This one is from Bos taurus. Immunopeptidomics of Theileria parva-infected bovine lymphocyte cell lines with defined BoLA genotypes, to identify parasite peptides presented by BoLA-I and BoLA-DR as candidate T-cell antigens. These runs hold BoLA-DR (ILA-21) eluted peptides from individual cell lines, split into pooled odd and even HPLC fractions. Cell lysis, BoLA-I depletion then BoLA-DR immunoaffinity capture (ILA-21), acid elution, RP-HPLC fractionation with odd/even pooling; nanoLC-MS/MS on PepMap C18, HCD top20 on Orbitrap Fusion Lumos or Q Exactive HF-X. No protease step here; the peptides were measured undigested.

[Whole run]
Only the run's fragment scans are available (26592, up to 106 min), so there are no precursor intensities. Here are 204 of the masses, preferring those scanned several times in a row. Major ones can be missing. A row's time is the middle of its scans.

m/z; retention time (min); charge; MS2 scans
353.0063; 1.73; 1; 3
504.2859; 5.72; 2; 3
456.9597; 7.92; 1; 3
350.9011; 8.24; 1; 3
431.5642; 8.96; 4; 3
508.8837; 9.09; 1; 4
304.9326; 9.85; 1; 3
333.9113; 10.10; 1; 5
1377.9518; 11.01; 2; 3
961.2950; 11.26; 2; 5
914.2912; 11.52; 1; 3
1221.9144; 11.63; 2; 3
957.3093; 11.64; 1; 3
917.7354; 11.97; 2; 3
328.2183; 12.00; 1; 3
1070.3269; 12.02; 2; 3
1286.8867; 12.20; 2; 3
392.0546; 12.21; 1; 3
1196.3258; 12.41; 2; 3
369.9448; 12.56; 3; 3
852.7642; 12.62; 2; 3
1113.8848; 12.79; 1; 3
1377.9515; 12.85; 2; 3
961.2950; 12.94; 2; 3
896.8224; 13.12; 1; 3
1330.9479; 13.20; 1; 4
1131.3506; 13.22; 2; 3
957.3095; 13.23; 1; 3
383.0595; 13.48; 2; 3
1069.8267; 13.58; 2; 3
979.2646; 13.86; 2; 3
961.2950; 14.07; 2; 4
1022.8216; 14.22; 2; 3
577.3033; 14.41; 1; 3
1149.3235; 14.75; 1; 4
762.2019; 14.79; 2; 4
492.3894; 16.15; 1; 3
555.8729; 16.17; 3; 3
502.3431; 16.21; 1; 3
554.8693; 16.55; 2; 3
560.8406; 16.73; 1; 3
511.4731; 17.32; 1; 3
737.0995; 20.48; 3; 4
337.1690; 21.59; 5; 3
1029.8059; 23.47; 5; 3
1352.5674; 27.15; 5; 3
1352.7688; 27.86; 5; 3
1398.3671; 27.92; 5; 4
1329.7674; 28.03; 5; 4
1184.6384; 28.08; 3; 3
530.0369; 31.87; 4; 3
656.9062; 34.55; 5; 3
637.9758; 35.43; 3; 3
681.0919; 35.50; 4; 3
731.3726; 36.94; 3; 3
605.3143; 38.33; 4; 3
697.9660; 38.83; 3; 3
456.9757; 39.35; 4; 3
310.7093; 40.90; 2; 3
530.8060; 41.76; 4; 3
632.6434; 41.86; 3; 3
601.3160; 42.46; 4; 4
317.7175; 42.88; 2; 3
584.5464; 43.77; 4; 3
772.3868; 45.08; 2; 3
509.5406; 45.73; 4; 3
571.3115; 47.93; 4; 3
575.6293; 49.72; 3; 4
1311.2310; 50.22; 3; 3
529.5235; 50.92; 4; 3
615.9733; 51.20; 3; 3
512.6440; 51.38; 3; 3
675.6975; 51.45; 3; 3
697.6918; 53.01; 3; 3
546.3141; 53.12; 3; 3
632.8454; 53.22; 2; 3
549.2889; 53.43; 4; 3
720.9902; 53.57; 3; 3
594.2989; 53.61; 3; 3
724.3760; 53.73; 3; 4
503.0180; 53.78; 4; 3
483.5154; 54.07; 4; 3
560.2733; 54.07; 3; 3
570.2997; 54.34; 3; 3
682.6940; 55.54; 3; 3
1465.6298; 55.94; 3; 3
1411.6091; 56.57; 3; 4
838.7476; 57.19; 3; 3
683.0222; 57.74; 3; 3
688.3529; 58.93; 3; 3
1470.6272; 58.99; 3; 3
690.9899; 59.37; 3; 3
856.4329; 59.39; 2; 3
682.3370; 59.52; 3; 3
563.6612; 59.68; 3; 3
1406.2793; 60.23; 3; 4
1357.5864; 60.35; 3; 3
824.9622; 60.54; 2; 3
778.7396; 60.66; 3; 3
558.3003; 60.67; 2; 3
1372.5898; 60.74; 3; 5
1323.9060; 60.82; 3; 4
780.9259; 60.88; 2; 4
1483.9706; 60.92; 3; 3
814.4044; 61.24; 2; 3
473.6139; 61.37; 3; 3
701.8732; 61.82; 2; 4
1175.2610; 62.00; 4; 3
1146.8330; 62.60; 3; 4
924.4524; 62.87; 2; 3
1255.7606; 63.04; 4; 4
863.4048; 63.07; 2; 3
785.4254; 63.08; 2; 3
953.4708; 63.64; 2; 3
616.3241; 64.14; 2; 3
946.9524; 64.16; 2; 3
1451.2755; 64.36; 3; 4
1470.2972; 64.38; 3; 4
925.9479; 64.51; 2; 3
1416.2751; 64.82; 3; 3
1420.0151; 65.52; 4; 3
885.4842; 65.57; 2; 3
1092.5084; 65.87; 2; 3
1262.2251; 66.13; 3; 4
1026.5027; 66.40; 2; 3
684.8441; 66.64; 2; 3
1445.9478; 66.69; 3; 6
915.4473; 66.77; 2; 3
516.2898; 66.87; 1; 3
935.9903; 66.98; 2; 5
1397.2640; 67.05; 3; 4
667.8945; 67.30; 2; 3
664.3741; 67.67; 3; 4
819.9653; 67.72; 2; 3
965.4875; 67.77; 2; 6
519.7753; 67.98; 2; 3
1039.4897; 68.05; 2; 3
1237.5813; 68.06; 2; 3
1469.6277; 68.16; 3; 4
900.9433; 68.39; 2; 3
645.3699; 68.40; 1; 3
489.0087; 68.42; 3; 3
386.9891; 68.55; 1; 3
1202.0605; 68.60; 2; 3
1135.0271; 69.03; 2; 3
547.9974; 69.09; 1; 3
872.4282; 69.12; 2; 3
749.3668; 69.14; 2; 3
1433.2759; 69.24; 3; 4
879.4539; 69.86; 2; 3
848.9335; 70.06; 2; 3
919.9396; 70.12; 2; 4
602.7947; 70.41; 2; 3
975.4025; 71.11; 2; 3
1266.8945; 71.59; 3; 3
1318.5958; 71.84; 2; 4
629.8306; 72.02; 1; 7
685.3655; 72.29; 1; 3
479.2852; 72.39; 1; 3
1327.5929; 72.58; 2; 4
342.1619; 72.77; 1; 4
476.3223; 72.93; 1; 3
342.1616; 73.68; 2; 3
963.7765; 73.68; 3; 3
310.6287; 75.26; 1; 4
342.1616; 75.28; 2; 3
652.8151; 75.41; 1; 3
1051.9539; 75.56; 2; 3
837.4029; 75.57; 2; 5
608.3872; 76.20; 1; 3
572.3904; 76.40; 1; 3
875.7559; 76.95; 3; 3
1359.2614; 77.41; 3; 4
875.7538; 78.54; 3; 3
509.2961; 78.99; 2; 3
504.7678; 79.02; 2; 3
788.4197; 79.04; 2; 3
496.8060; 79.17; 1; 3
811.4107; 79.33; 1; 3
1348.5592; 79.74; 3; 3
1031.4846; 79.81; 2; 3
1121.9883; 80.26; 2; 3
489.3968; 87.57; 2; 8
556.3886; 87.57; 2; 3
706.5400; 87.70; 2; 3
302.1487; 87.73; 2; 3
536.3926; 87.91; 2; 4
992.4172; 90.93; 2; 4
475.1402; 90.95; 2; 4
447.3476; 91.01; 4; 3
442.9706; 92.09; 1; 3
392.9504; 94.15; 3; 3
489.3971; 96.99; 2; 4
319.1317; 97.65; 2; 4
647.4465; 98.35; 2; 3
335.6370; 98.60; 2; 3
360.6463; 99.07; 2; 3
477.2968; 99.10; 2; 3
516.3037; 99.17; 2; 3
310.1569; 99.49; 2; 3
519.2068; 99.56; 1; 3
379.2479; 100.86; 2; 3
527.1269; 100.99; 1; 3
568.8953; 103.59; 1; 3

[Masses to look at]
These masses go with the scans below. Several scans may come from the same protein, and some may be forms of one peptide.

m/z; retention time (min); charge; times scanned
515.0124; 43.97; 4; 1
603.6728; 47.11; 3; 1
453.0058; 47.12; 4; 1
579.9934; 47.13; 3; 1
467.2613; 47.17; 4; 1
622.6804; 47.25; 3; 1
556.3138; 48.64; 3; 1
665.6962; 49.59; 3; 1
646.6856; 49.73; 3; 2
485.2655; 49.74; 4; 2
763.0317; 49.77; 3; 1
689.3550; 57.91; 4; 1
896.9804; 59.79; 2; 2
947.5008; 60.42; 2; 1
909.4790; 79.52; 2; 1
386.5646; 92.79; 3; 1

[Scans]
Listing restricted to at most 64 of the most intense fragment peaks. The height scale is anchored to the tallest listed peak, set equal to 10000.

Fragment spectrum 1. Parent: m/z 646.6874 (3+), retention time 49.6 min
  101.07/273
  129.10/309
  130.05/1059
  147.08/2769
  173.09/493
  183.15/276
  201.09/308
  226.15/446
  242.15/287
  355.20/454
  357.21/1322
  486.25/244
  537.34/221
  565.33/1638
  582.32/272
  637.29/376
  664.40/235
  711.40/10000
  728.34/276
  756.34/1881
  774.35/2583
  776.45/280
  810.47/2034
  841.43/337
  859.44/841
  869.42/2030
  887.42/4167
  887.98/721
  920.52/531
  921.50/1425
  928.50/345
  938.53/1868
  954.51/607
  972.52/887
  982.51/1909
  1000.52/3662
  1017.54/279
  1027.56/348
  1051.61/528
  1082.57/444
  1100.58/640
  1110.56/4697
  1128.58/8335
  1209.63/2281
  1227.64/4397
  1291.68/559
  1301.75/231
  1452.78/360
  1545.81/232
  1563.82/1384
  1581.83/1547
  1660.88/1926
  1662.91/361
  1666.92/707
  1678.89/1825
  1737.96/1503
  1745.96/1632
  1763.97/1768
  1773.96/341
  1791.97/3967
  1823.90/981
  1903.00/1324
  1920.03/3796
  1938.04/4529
Fragment matches:
- 101.07: immonium Q
- 130.05: y1-17
- 147.08: y1
- 173.09: a2
- 201.09: b2
- 226.15: int PK
- 242.15: y2-18
- 355.20: int PKE
- 357.21: y3
- 486.25: y4
- 565.33: int PKEPI
- 637.29: b6
- 711.40: y6
- 756.34: b7-18
- 774.35: b7
- 776.45: y13^2
- 810.47: y7
- 869.42: b8-18
- 920.52: y8-18
- 921.50: y8-17
- 938.53: y8
- 972.52: a9
- 982.51: b9-18
- 1000.52: b9
- 1051.61: y9
- 1100.58: a10
- 1110.56: b10-18
- 1128.58: b10
- 1209.63: b11-18
- 1227.64: b11
- 1301.75: y11
- 1452.78: b13
- 1563.82: b14-18
- 1581.83: b14
- 1660.88: b15-18
- 1666.92: y14
- 1678.89: b15
- 1737.96: y15
- 1763.97: a16
- 1773.96: b16-18
- 1791.97: b16
- 1938.04: p
Best candidate: EAADHLHLIQVPKEPIQ (99%)
Source protein: Multifunctional methyltransferase subunit TRM112-like protein (TRMT112, Q2KIA2)

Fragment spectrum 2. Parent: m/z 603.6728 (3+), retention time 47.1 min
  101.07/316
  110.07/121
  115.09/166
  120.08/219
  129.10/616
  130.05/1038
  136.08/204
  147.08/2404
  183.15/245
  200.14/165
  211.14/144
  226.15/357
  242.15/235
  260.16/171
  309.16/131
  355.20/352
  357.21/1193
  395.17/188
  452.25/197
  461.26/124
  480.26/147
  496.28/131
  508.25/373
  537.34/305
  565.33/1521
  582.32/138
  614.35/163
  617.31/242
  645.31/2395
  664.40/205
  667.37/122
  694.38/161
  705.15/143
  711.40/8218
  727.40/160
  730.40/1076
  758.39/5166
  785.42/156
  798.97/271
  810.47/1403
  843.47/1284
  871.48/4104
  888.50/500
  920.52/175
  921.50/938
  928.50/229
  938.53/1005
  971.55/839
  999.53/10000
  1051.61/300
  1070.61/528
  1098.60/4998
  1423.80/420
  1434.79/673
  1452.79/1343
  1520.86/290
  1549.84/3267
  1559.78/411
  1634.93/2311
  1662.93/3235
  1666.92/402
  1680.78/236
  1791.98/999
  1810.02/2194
Compared with scan 1, the neutral mass is about 129.04 Da lighter. Shared peaks include that scan's y1, y3, y6, y7, y8, y9 and y14. Moved by the same mass: that scan's b6 to 508.25 (b5 here), b7 to 645.31 (b6 here), b9 to 871.48 (b8 here), b10 to 999.53 (b9 here), b11 to 1098.60 (b10 here).
Fragment matches:
- 101.07: immonium Q
- 110.07: immonium H
- 115.09: a2
- 130.05: y1-17
- 147.08: y1
- 183.15: int PI-28
- 211.14: int PI
- 226.15: int PK
- 242.15: y2-18
- 260.16: y2
- 355.20: int PKE
- 357.21: y3
- 395.17: b4
- 452.25: int PKEP
- 480.26: a5
- 508.25: b5
- 565.33: int PKEPI
- 614.35: y5
- 617.31: a6
- 645.31: b6
- 694.38: y6-17
- 711.40: y6
- 730.40: a7
- 758.39: b7
- 810.47: y7
- 871.48: b8
- 920.52: y8-18
- 921.50: y8-17
- 938.53: y8
- 999.53: b9
- 1051.61: y9
- 1070.61: a10
- 1098.60: b10
- 1434.79: b13-18
- 1452.79: b13
- 1549.84: b14
- 1634.93: a15
- 1662.93: b15
- 1666.92: y14
Best candidate: AADHLHLIQVPKEPIQ (99%)
Source protein: Multifunctional methyltransferase subunit TRM112-like protein (TRMT112, Q2KIA2)

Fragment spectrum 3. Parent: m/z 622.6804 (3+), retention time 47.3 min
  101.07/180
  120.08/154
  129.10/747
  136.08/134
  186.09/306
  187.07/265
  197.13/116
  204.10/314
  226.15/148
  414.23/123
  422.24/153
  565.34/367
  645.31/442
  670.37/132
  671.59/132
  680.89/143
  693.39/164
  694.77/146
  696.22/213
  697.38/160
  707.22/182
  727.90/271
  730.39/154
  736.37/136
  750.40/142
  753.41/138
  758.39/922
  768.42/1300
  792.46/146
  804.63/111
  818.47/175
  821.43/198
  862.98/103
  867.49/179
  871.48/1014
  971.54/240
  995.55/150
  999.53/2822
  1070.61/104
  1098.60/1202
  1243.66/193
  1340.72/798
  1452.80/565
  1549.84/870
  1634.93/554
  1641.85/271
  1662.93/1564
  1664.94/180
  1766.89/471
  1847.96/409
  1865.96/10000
Against scan 2, the neutral mass is about 57.02 Da heavier. Recurring here: scan 2's b6, b7, b8, b9, b10, b13, b14 and b15. Shifted by that mass: that scan's y1 to 204.10 (y2 here), y3 to 414.23 (y4 here), y6 to 768.42 (y7 here), y7 to 867.49 (y8 here), y8 to 995.55 (y9 here).
Fragment matches:
- 101.07: immonium Q
- 186.09: y2-18
- 187.07: y2-17
- 204.10: y2
- 414.23: y4
- 565.34: int PKEPI
- 645.31: b6
- 730.39: a7
- 758.39: b7
- 768.42: y7
- 867.49: y8
- 871.48: b8
- 971.54: a9
- 995.55: y9
- 999.53: b9
- 1070.61: a10
- 1098.60: b10
- 1452.80: b13
- 1549.84: b14
- 1634.93: a15
- 1662.93: b15
Best candidate: AADHLHLIQVPKEPIQG (99%)
Source protein: Multifunctional methyltransferase subunit TRM112-like protein (TRMT112, Q2KIA2)

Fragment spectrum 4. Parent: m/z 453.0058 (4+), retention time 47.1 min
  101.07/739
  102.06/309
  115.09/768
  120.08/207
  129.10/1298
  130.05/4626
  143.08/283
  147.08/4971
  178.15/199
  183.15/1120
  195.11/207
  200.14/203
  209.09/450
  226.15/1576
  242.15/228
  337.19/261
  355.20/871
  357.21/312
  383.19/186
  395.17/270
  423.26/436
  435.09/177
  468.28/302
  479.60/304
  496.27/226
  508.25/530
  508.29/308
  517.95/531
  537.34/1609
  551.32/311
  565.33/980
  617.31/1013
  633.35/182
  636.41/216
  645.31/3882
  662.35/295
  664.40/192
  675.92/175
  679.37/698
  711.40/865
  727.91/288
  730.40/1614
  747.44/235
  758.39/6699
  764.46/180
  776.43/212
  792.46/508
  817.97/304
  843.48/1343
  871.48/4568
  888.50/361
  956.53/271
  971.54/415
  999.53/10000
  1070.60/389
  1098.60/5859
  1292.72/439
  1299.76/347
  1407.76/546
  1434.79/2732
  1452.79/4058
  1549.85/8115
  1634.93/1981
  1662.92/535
Same neutral mass as scan 2, at another charge and at about the same time. The peaks in common include that scan's b9, b10, b13, b14, b15, y1, y3 and y6.
Fragment matches:
- 101.07: immonium Q
- 102.06: immonium E
- 115.09: a2
- 130.05: y1-17
- 143.08: b2
- 147.08: y1
- 226.15: int PK
- 242.15: y2-18
- 337.19: int PKE-18
- 355.20: int PKE
- 357.21: y3
- 395.17: b4
- 468.28: int KEPI
- 508.25: b5
- 565.33: int PKEPI
- 617.31: a6
- 645.31: b6
- 711.40: y6
- 730.40: a7
- 758.39: b7
- 792.46: y7-18
- 843.48: a8
- 871.48: b8
- 971.54: a9
- 999.53: b9
- 1070.60: a10
- 1098.60: b10
- 1434.79: b13-18
- 1452.79: b13
- 1549.85: b14
- 1634.93: a15
- 1662.92: b15
Best candidate: AADHLHLIQVPKEPIQ (99%)
Source protein: Multifunctional methyltransferase subunit TRM112-like protein (TRMT112, Q2KIA2)

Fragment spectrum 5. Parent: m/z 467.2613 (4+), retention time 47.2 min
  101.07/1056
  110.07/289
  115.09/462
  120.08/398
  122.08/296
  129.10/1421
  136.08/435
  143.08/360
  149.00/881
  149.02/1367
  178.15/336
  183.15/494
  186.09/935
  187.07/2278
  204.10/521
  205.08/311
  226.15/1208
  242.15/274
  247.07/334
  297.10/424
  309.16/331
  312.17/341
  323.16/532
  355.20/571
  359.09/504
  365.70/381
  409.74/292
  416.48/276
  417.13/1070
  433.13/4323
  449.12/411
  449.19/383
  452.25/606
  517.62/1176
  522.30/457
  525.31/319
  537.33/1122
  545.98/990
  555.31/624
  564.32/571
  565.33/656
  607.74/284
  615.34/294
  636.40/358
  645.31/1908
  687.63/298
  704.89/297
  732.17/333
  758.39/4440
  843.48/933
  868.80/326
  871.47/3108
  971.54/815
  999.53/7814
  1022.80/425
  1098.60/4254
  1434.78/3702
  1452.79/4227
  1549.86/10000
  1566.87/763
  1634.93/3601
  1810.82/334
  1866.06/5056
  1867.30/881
The same neutral mass as scan 3, at another charge and at about the same time. Shared peaks include that scan's b6, b7, b8, b9, b10, b13, b14 and y2.
Fragment matches:
- 101.07: immonium Q
- 110.07: immonium H
- 115.09: a2
- 143.08: b2
- 186.09: y2-18
- 187.07: y2-17
- 204.10: y2
- 226.15: int PK
- 242.15: int IQ
- 323.16: b6^2
- 355.20: int PKE
- 452.25: int PKEP
- 565.33: int PKEPI
- 645.31: b6
- 758.39: b7
- 843.48: a8
- 871.47: b8
- 971.54: a9
- 999.53: b9
- 1098.60: b10
- 1434.78: b13-18
- 1452.79: b13
- 1549.86: b14
Best candidate: AADHLHLIQVPKEPIQG (99%)
Source protein: Multifunctional methyltransferase subunit TRM112-like protein (TRMT112, Q2KIA2)

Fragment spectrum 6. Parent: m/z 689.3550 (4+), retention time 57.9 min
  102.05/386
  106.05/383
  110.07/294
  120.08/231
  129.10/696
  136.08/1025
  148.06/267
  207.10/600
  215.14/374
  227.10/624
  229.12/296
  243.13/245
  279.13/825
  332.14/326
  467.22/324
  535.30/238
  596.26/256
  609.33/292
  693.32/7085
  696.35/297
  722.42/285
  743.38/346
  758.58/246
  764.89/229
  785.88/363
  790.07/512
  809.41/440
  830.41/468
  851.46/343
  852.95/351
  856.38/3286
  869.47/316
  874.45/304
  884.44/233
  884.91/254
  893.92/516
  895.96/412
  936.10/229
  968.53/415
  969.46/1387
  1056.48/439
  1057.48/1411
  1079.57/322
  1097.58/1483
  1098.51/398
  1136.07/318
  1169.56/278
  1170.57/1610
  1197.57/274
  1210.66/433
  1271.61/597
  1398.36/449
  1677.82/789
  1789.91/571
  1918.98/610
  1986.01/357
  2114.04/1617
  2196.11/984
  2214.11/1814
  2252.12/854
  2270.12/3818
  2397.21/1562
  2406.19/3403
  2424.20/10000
Fragment matches: no ion series assigned
Best candidate: none found

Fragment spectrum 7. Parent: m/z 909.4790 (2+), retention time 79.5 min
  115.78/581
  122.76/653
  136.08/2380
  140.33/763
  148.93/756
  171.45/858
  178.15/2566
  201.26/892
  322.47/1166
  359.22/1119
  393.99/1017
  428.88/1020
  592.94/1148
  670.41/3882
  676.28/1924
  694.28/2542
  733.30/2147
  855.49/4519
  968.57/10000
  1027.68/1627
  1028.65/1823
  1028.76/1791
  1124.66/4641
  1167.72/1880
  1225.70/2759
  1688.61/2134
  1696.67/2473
Fragment matches:
- 136.08: immonium Y
- 670.41: y6
- 676.28: b6-18
- 694.28: b6
- 733.30: b7-18
- 855.49: y8
- 968.57: y9
- 1124.66: y11
- 1225.70: y12
Best candidate: [Gln->pyro-Glu]-QFGYNTGVINAPEAIIK (90%)
Source protein: Solute carrier family 2, facilitated glucose transporter member 3 (SLC2A3, P58352)

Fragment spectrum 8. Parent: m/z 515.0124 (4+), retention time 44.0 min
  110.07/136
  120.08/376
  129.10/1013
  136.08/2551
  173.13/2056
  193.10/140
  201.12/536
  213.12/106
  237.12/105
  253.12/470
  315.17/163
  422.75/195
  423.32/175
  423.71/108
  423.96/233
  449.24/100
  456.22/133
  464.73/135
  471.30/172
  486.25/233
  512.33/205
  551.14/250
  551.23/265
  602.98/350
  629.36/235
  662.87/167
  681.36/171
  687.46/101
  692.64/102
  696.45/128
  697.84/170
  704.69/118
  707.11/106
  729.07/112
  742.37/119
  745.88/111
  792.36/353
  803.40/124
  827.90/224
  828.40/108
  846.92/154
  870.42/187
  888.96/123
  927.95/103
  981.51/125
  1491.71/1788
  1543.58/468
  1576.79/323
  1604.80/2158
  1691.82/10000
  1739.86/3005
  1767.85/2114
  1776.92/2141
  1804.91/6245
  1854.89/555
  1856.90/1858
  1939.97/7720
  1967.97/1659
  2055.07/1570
Fragment matches:
- 110.07: immonium H
- 120.08: immonium F
- 136.08: immonium Y
- 173.13: a2
- 201.12: b2
- 253.12: y2
- 315.17: b3
- 742.37: y12^2
- 1576.79: b13
- 1691.82: b14
- 1776.92: a15
- 1804.91: b15
- 1856.90: y15
- 1939.97: a16
- 1967.97: b16
Best candidate: SINMKHFESFKRADIYA (90%)
Source protein: TGF-beta receptor type-1 (TGFBR1, O46680)

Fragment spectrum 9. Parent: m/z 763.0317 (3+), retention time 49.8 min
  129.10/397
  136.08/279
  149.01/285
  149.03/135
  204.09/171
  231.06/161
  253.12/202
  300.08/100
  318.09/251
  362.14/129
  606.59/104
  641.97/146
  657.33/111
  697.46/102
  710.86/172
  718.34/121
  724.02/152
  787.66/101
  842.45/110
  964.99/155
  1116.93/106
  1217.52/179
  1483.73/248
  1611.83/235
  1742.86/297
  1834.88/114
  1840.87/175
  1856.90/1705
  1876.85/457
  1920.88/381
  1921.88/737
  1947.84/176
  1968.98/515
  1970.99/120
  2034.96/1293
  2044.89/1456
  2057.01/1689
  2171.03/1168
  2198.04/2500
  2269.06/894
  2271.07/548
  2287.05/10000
Against scan 8, the neutral mass is about 230.05 Da heavier. Shared peaks include that scan's y2 and y15. Shifted by that mass: scan 8's b14 to 1921.88 (b16 here), b15 to 2034.96 (b17 here), b16 to 2198.04 (b18 here).
Fragment matches:
- 136.08: immonium Y
- 231.06: b2
- 253.12: y2
- 300.08: b3-18
- 318.09: b3
- 657.33: y16^3
- 1217.52: b10
- 1483.73: y12
- 1611.83: y13
- 1742.86: y14
- 1856.90: y15
- 1921.88: b16
- 2034.96: b17
- 2057.01: y17
- 2198.04: b18
Best candidate: DDSINMKHFESFKRADIYA (99%)
Source protein: TGF-beta receptor type-1 (TGFBR1, O46680)

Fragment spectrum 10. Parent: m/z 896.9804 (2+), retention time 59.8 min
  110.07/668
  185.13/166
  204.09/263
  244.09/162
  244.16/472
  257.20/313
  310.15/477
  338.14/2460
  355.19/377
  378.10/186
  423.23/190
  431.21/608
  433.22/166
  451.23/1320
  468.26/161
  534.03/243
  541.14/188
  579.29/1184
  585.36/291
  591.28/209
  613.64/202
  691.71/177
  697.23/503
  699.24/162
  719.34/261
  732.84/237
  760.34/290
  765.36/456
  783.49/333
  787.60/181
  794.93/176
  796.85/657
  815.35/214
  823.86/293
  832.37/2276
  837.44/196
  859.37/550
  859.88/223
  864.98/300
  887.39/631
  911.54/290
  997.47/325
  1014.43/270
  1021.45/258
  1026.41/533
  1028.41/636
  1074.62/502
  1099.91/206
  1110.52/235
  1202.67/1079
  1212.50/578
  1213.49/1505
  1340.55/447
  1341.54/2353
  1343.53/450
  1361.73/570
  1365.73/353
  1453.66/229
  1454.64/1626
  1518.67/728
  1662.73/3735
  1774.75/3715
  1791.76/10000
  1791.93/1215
Fragment matches:
- 185.13: b2
- 244.16: y2
- 355.19: y3-18
- 585.36: y5
- 591.28: b5
- 719.34: b6
- 783.49: y7
- 911.54: y8
- 1074.62: y9
- 1202.67: y10
- 1365.73: y11
Best candidate: LADQYQYQVVLVEPK (90%)
Source protein: 2',3'-cyclic-nucleotide 3'-phosphodiesterase (CNP, P06623)

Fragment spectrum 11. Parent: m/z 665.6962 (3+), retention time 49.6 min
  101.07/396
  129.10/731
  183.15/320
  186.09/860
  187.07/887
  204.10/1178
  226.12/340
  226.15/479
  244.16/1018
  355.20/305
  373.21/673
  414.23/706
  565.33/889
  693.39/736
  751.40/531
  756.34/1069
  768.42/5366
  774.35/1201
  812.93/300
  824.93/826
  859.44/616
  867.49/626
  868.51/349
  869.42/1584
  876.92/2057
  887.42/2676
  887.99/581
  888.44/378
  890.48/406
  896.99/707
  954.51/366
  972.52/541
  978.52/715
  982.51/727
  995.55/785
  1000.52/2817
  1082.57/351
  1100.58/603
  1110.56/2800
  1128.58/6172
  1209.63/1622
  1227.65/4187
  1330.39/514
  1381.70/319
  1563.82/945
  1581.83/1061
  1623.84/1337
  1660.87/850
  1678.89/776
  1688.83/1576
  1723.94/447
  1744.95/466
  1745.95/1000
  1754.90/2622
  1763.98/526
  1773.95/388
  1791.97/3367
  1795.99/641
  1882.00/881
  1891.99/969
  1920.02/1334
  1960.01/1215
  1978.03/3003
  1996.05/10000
Against scan 1, this peptide measures about 57.03 Da heavier. Shared peaks include that scan's b7, b9, b10, b11, b14, b15 and b16. Shifted by that mass: scan 1's y1 to 204.10 (y2 here), y3 to 414.23 (y4 here), y6 to 768.42 (y7 here), y7 to 867.49 (y8 here), y8 to 995.55 (y9 here).
Fragment matches:
- 101.07: immonium Q
- 186.09: y2-18
- 187.07: y2-17
- 204.10: y2
- 226.15: int PK
- 355.20: int PKE
- 414.23: y4
- 565.33: int PKEPI
- 693.39: int PKEPIQ
- 751.40: y7-17
- 756.34: b7-18
- 768.42: y7
- 774.35: b7
- 867.49: y8
- 869.42: b8-18
- 972.52: a9
- 978.52: y9-17
- 982.51: b9-18
- 995.55: y9
- 1000.52: b9
- 1100.58: a10
- 1110.56: b10-18
- 1128.58: b10
- 1209.63: b11-18
- 1227.65: b11
- 1563.82: b14-18
- 1581.83: b14
- 1660.87: b15-18
- 1678.89: b15
- 1723.94: y15
- 1763.98: a16
- 1773.95: b16-18
- 1791.97: b16
- 1920.02: b17
Best candidate: EAADHLHLIQVPKEPIQG (99%)
Source protein: Multifunctional methyltransferase subunit TRM112-like protein (TRMT112, Q2KIA2)

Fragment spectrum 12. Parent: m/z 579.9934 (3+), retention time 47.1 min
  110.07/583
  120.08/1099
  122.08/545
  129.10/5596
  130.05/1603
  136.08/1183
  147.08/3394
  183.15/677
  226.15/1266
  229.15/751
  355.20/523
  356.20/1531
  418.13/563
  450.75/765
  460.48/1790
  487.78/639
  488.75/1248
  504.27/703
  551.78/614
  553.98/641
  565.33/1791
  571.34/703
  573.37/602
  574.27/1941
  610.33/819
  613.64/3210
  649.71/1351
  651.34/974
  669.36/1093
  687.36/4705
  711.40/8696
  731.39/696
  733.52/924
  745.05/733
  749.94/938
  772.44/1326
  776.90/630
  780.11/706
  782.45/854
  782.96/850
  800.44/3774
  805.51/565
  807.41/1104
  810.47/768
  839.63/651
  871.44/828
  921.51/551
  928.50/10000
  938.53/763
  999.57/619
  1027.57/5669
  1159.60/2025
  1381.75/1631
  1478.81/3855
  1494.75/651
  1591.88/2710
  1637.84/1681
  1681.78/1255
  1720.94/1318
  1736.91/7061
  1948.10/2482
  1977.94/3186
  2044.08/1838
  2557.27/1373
Relative to scan 4, the neutral mass is about 71.04 Da lighter. Shared peaks include that scan's y1 and y6. Moved by the same mass: scan 4's b6 to 574.27 (b5 here), b7 to 687.36 (b6 here), b8 to 800.44 (b7 here), b9 to 928.50 (b8 here), b10 to 1027.57 (b9 here).
Fragment matches:
- 110.07: immonium H
- 130.05: y1-17
- 147.08: y1
- 226.15: int PK
- 355.20: int PKE
- 356.20: y6^2
- 565.33: int PKEPI
- 574.27: b5
- 687.36: b6
- 711.40: y6
- 731.39: b13-17^2
- 772.44: a7
- 800.44: b7
- 810.47: y7
- 921.51: y8-17
- 928.50: b8
- 938.53: y8
- 999.57: a9
- 1027.57: b9
- 1381.75: b12
- 1478.81: b13
- 1591.88: b14
Best candidate: ADHLHLIQVPKEPIQ (99%)
Source protein: Multifunctional methyltransferase subunit TRM112-like protein (TRMT112, Q2KIA2)

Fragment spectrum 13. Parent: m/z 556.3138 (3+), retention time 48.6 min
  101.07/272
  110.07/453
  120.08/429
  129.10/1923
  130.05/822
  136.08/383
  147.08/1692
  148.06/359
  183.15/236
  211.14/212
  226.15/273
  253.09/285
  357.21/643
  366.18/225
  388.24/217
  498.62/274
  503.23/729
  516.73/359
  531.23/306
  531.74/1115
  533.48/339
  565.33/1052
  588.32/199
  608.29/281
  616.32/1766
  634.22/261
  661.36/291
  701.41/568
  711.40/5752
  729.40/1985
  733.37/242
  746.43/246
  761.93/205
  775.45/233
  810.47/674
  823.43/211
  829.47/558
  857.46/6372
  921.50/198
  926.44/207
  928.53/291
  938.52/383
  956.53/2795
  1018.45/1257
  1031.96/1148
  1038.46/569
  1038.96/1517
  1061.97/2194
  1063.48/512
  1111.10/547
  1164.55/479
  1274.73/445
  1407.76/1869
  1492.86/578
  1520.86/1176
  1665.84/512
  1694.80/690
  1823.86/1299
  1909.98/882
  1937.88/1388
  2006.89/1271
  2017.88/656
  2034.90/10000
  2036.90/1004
Compared with scan 12, this peptide measures about 71.04 Da lighter. Recurring here: that scan's y1, y6, y7 and y8. Shifted by that mass: scan 12's b5 to 503.23 (b4 here), b6 to 616.32 (b5 here), b7 to 729.40 (b6 here), b8 to 857.46 (b7 here), b9 to 956.53 (b8 here).
Fragment matches:
- 101.07: immonium Q
- 110.07: immonium H
- 130.05: y1-17
- 147.08: y1
- 183.15: int PI-28
- 211.14: int PI
- 226.15: int PK
- 253.09: b2
- 357.21: y3
- 366.18: b3
- 503.23: b4
- 565.33: int PKEPI
- 588.32: a5
- 616.32: b5
- 701.41: a6
- 711.40: y6
- 729.40: b6
- 810.47: y7
- 829.47: a7
- 857.46: b7
- 921.50: y8-17
- 928.53: a8
- 938.52: y8
- 956.53: b8
- 1407.76: b12
- 1492.86: a13
- 1520.86: b13
Best candidate: DHLHLIQVPKEPIQ (99%)
Source protein: Multifunctional methyltransferase subunit TRM112-like protein (TRMT112, Q2KIA2)

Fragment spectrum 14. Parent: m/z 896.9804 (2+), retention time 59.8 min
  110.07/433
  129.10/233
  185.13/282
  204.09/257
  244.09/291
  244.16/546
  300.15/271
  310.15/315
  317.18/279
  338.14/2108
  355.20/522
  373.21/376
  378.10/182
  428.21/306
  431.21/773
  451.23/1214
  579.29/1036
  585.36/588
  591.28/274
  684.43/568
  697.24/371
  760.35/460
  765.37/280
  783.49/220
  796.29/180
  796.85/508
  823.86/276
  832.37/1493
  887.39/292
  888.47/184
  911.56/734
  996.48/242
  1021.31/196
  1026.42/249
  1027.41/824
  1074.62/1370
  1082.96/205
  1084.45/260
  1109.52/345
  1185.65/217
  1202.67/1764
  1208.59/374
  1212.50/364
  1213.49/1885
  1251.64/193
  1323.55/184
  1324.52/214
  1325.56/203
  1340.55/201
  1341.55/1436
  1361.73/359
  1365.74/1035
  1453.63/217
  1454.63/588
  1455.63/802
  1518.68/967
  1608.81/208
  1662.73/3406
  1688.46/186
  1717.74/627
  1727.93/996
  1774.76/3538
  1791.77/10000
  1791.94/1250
Same precursor as scan 10 and at about the same time. Recurring here: scan 10's b5, y2, y5, y7, y8, y9, y10 and y11.
Fragment matches:
- 129.10: y1-18
- 185.13: b2
- 244.16: y2
- 300.15: b3
- 355.20: y3-18
- 373.21: y3
- 428.21: b4
- 585.36: y5
- 591.28: b5
- 684.43: y6
- 783.49: y7
- 888.47: p-17^2
- 911.56: y8
- 1074.62: y9
- 1109.52: b9
- 1185.65: y10-17
- 1202.67: y10
- 1208.59: b10
- 1365.74: y11
- 1608.81: y13
Best candidate: LADQYQYQVVLVEPK (99%)
Source protein: 2',3'-cyclic-nucleotide 3'-phosphodiesterase (CNP, P06623)

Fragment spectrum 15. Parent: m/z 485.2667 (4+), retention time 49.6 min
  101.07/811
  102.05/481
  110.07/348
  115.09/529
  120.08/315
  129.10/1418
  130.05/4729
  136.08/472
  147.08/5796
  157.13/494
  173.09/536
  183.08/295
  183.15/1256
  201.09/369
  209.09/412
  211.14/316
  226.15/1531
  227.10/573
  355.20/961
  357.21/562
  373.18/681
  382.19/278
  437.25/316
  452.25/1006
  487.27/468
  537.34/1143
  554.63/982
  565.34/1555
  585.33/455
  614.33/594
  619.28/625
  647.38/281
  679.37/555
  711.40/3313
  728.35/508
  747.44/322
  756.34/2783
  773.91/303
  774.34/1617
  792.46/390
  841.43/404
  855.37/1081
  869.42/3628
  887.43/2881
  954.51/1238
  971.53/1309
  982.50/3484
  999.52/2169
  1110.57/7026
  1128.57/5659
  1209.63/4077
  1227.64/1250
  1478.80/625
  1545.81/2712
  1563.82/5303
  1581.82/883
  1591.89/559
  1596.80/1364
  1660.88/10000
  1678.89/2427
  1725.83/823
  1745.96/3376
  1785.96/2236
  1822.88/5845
Same neutral mass as scan 1, in a different charge state and at about the same time. Shared peaks include that scan's b7, b10, b11, b14, b15, y1, y3 and y6.
Fragment matches:
- 101.07: immonium Q
- 102.05: a1
- 110.07: immonium H
- 130.05: y1-17
- 147.08: y1
- 173.09: a2
- 183.08: b2-18
- 183.15: int PI-28
- 201.09: b2
- 209.09: int EP-18
- 211.14: int PI
- 226.15: int PK
- 227.10: int EP
- 355.20: int PKE
- 357.21: y3
- 452.25: int PKEP
- 565.34: int PKEPI
- 614.33: b11^2
- 619.28: b6-18
- 711.40: y6
- 756.34: b7-18
- 774.34: b7
- 792.46: y7-18
- 869.42: b8-18
- 887.43: b8
- 982.50: b9-18
- 1110.57: b10-18
- 1128.57: b10
- 1209.63: b11-18
- 1227.64: b11
- 1563.82: b14-18
- 1581.82: b14
- 1660.88: b15-18
- 1678.89: b15
Best candidate: EAADHLHLIQVPKEPIQ (99%)
Source protein: Multifunctional methyltransferase subunit TRM112-like protein (TRMT112, Q2KIA2)

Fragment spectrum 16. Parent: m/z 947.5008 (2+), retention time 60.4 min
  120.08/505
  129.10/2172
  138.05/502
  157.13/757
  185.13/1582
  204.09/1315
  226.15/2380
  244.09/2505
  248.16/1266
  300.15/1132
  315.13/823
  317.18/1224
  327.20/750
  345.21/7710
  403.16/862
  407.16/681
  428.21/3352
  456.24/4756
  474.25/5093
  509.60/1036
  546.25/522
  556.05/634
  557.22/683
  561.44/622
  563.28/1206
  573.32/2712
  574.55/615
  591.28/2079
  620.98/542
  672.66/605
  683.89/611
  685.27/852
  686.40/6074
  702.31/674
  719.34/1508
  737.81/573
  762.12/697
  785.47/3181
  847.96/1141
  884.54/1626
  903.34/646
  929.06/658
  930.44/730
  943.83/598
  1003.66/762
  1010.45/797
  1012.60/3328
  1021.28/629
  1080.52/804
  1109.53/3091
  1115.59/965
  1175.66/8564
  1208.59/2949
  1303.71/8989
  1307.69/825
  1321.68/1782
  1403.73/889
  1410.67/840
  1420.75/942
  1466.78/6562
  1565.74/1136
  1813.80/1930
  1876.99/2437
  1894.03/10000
Against scan 10, this peptide measures about 101.04 Da heavier. Shared peaks include scan 10's b2, b5 and b6. Shifted by that mass: scan 10's y2 to 345.21 (y3 here), y5 to 686.40 (y6 here), y7 to 884.54 (y8 here), y8 to 1012.60 (y9 here), y9 to 1175.66 (y10 here).
Fragment matches:
- 157.13: a2
- 185.13: b2
- 226.15: int PK
- 244.09: int DQ
- 248.16: y2
- 300.15: b3
- 315.13: int ADQ
- 327.20: y3-18
- 345.21: y3
- 407.16: int DQY
- 428.21: b4
- 456.24: y4-18
- 474.25: y4
- 563.28: a5
- 573.32: y5
- 591.28: b5
- 686.40: y6
- 702.31: b6-17
- 719.34: b6
- 785.47: y7
- 884.54: y8
- 1010.45: b8
- 1012.60: y9
- 1109.53: b9
- 1175.66: y10
- 1208.59: b10
- 1303.71: y11
- 1321.68: b11
- 1420.75: b12
- 1466.78: y12
Best candidate: LADQYQYQVVLVEPKT (99%)
Source protein: 2',3'-cyclic-nucleotide 3'-phosphodiesterase (CNP, P06623)

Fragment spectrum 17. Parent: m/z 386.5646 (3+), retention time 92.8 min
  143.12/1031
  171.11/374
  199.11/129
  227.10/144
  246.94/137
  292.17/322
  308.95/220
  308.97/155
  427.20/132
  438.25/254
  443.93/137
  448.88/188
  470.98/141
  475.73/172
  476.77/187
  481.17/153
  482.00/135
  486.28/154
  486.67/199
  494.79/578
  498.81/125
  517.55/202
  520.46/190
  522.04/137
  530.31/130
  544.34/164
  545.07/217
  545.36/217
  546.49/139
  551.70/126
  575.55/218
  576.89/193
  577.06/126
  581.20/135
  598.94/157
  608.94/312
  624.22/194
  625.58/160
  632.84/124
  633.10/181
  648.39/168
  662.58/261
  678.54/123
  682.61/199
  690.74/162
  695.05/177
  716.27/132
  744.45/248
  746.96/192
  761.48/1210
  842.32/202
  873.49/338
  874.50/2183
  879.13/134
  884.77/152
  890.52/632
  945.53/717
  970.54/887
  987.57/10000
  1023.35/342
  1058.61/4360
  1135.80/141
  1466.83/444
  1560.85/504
Fragment matches:
- 143.12: a2
- 171.11: b2
- 199.11: int PE-28
- 227.10: int PE
- 476.77: b8-17^2
- 744.45: y6-17
- 761.48: y6
- 873.49: y7-17
- 890.52: y7
- 970.54: y8-17
- 987.57: y8
- 1058.61: y9
Best candidate: VAPEFRRLGL (90%)
Source protein: N-alpha-acetyltransferase 20 (NAA20, E1B843)

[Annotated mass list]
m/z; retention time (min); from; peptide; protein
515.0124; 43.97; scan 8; SINMKHFESFKRADIYA; TGFBR1
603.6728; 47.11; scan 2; AADHLHLIQVPKEPIQ; TRMT112
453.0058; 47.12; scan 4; AADHLHLIQVPKEPIQ; TRMT112
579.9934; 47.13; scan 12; ADHLHLIQVPKEPIQ; TRMT112
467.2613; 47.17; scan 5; AADHLHLIQVPKEPIQG; TRMT112
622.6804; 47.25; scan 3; AADHLHLIQVPKEPIQG; TRMT112
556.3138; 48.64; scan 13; DHLHLIQVPKEPIQ; TRMT112
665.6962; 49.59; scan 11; EAADHLHLIQVPKEPIQG; TRMT112
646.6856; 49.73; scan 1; EAADHLHLIQVPKEPIQ; TRMT112
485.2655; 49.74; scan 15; EAADHLHLIQVPKEPIQ; TRMT112
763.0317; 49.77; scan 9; DDSINMKHFESFKRADIYA; TGFBR1
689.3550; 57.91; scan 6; unlabelled; -
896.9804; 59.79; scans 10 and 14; LADQYQYQVVLVEPK; CNP
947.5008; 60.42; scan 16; LADQYQYQVVLVEPKT; CNP
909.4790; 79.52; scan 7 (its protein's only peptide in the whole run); [Gln->pyro-Glu]-QFGYNTGVINAPEAIIK; SLC2A3 (rests on one peptide)
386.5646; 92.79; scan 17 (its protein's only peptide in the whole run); VAPEFRRLGL; NAA20 (rests on one peptide)

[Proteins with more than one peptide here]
- Scans 1, 2, 3, 4, 5, 11, 12, 13 and 15: 6 peptides of Multifunctional methyltransferase subunit TRM112-like protein (TRMT112, Q2KIA2). These scans cover residues 56-73 of its 125 residues.
- Scans 8 and 9: 2 peptides of TGF-beta receptor type-1 (TGFBR1, O46680). These scans cover residues 381-399 of its 499 residues.
- Scans 10, 14 and 16: 2 peptides of 2',3'-cyclic-nucleotide 3'-phosphodiesterase (CNP, P06623). These scans cover residues 116-131 of its 400 residues.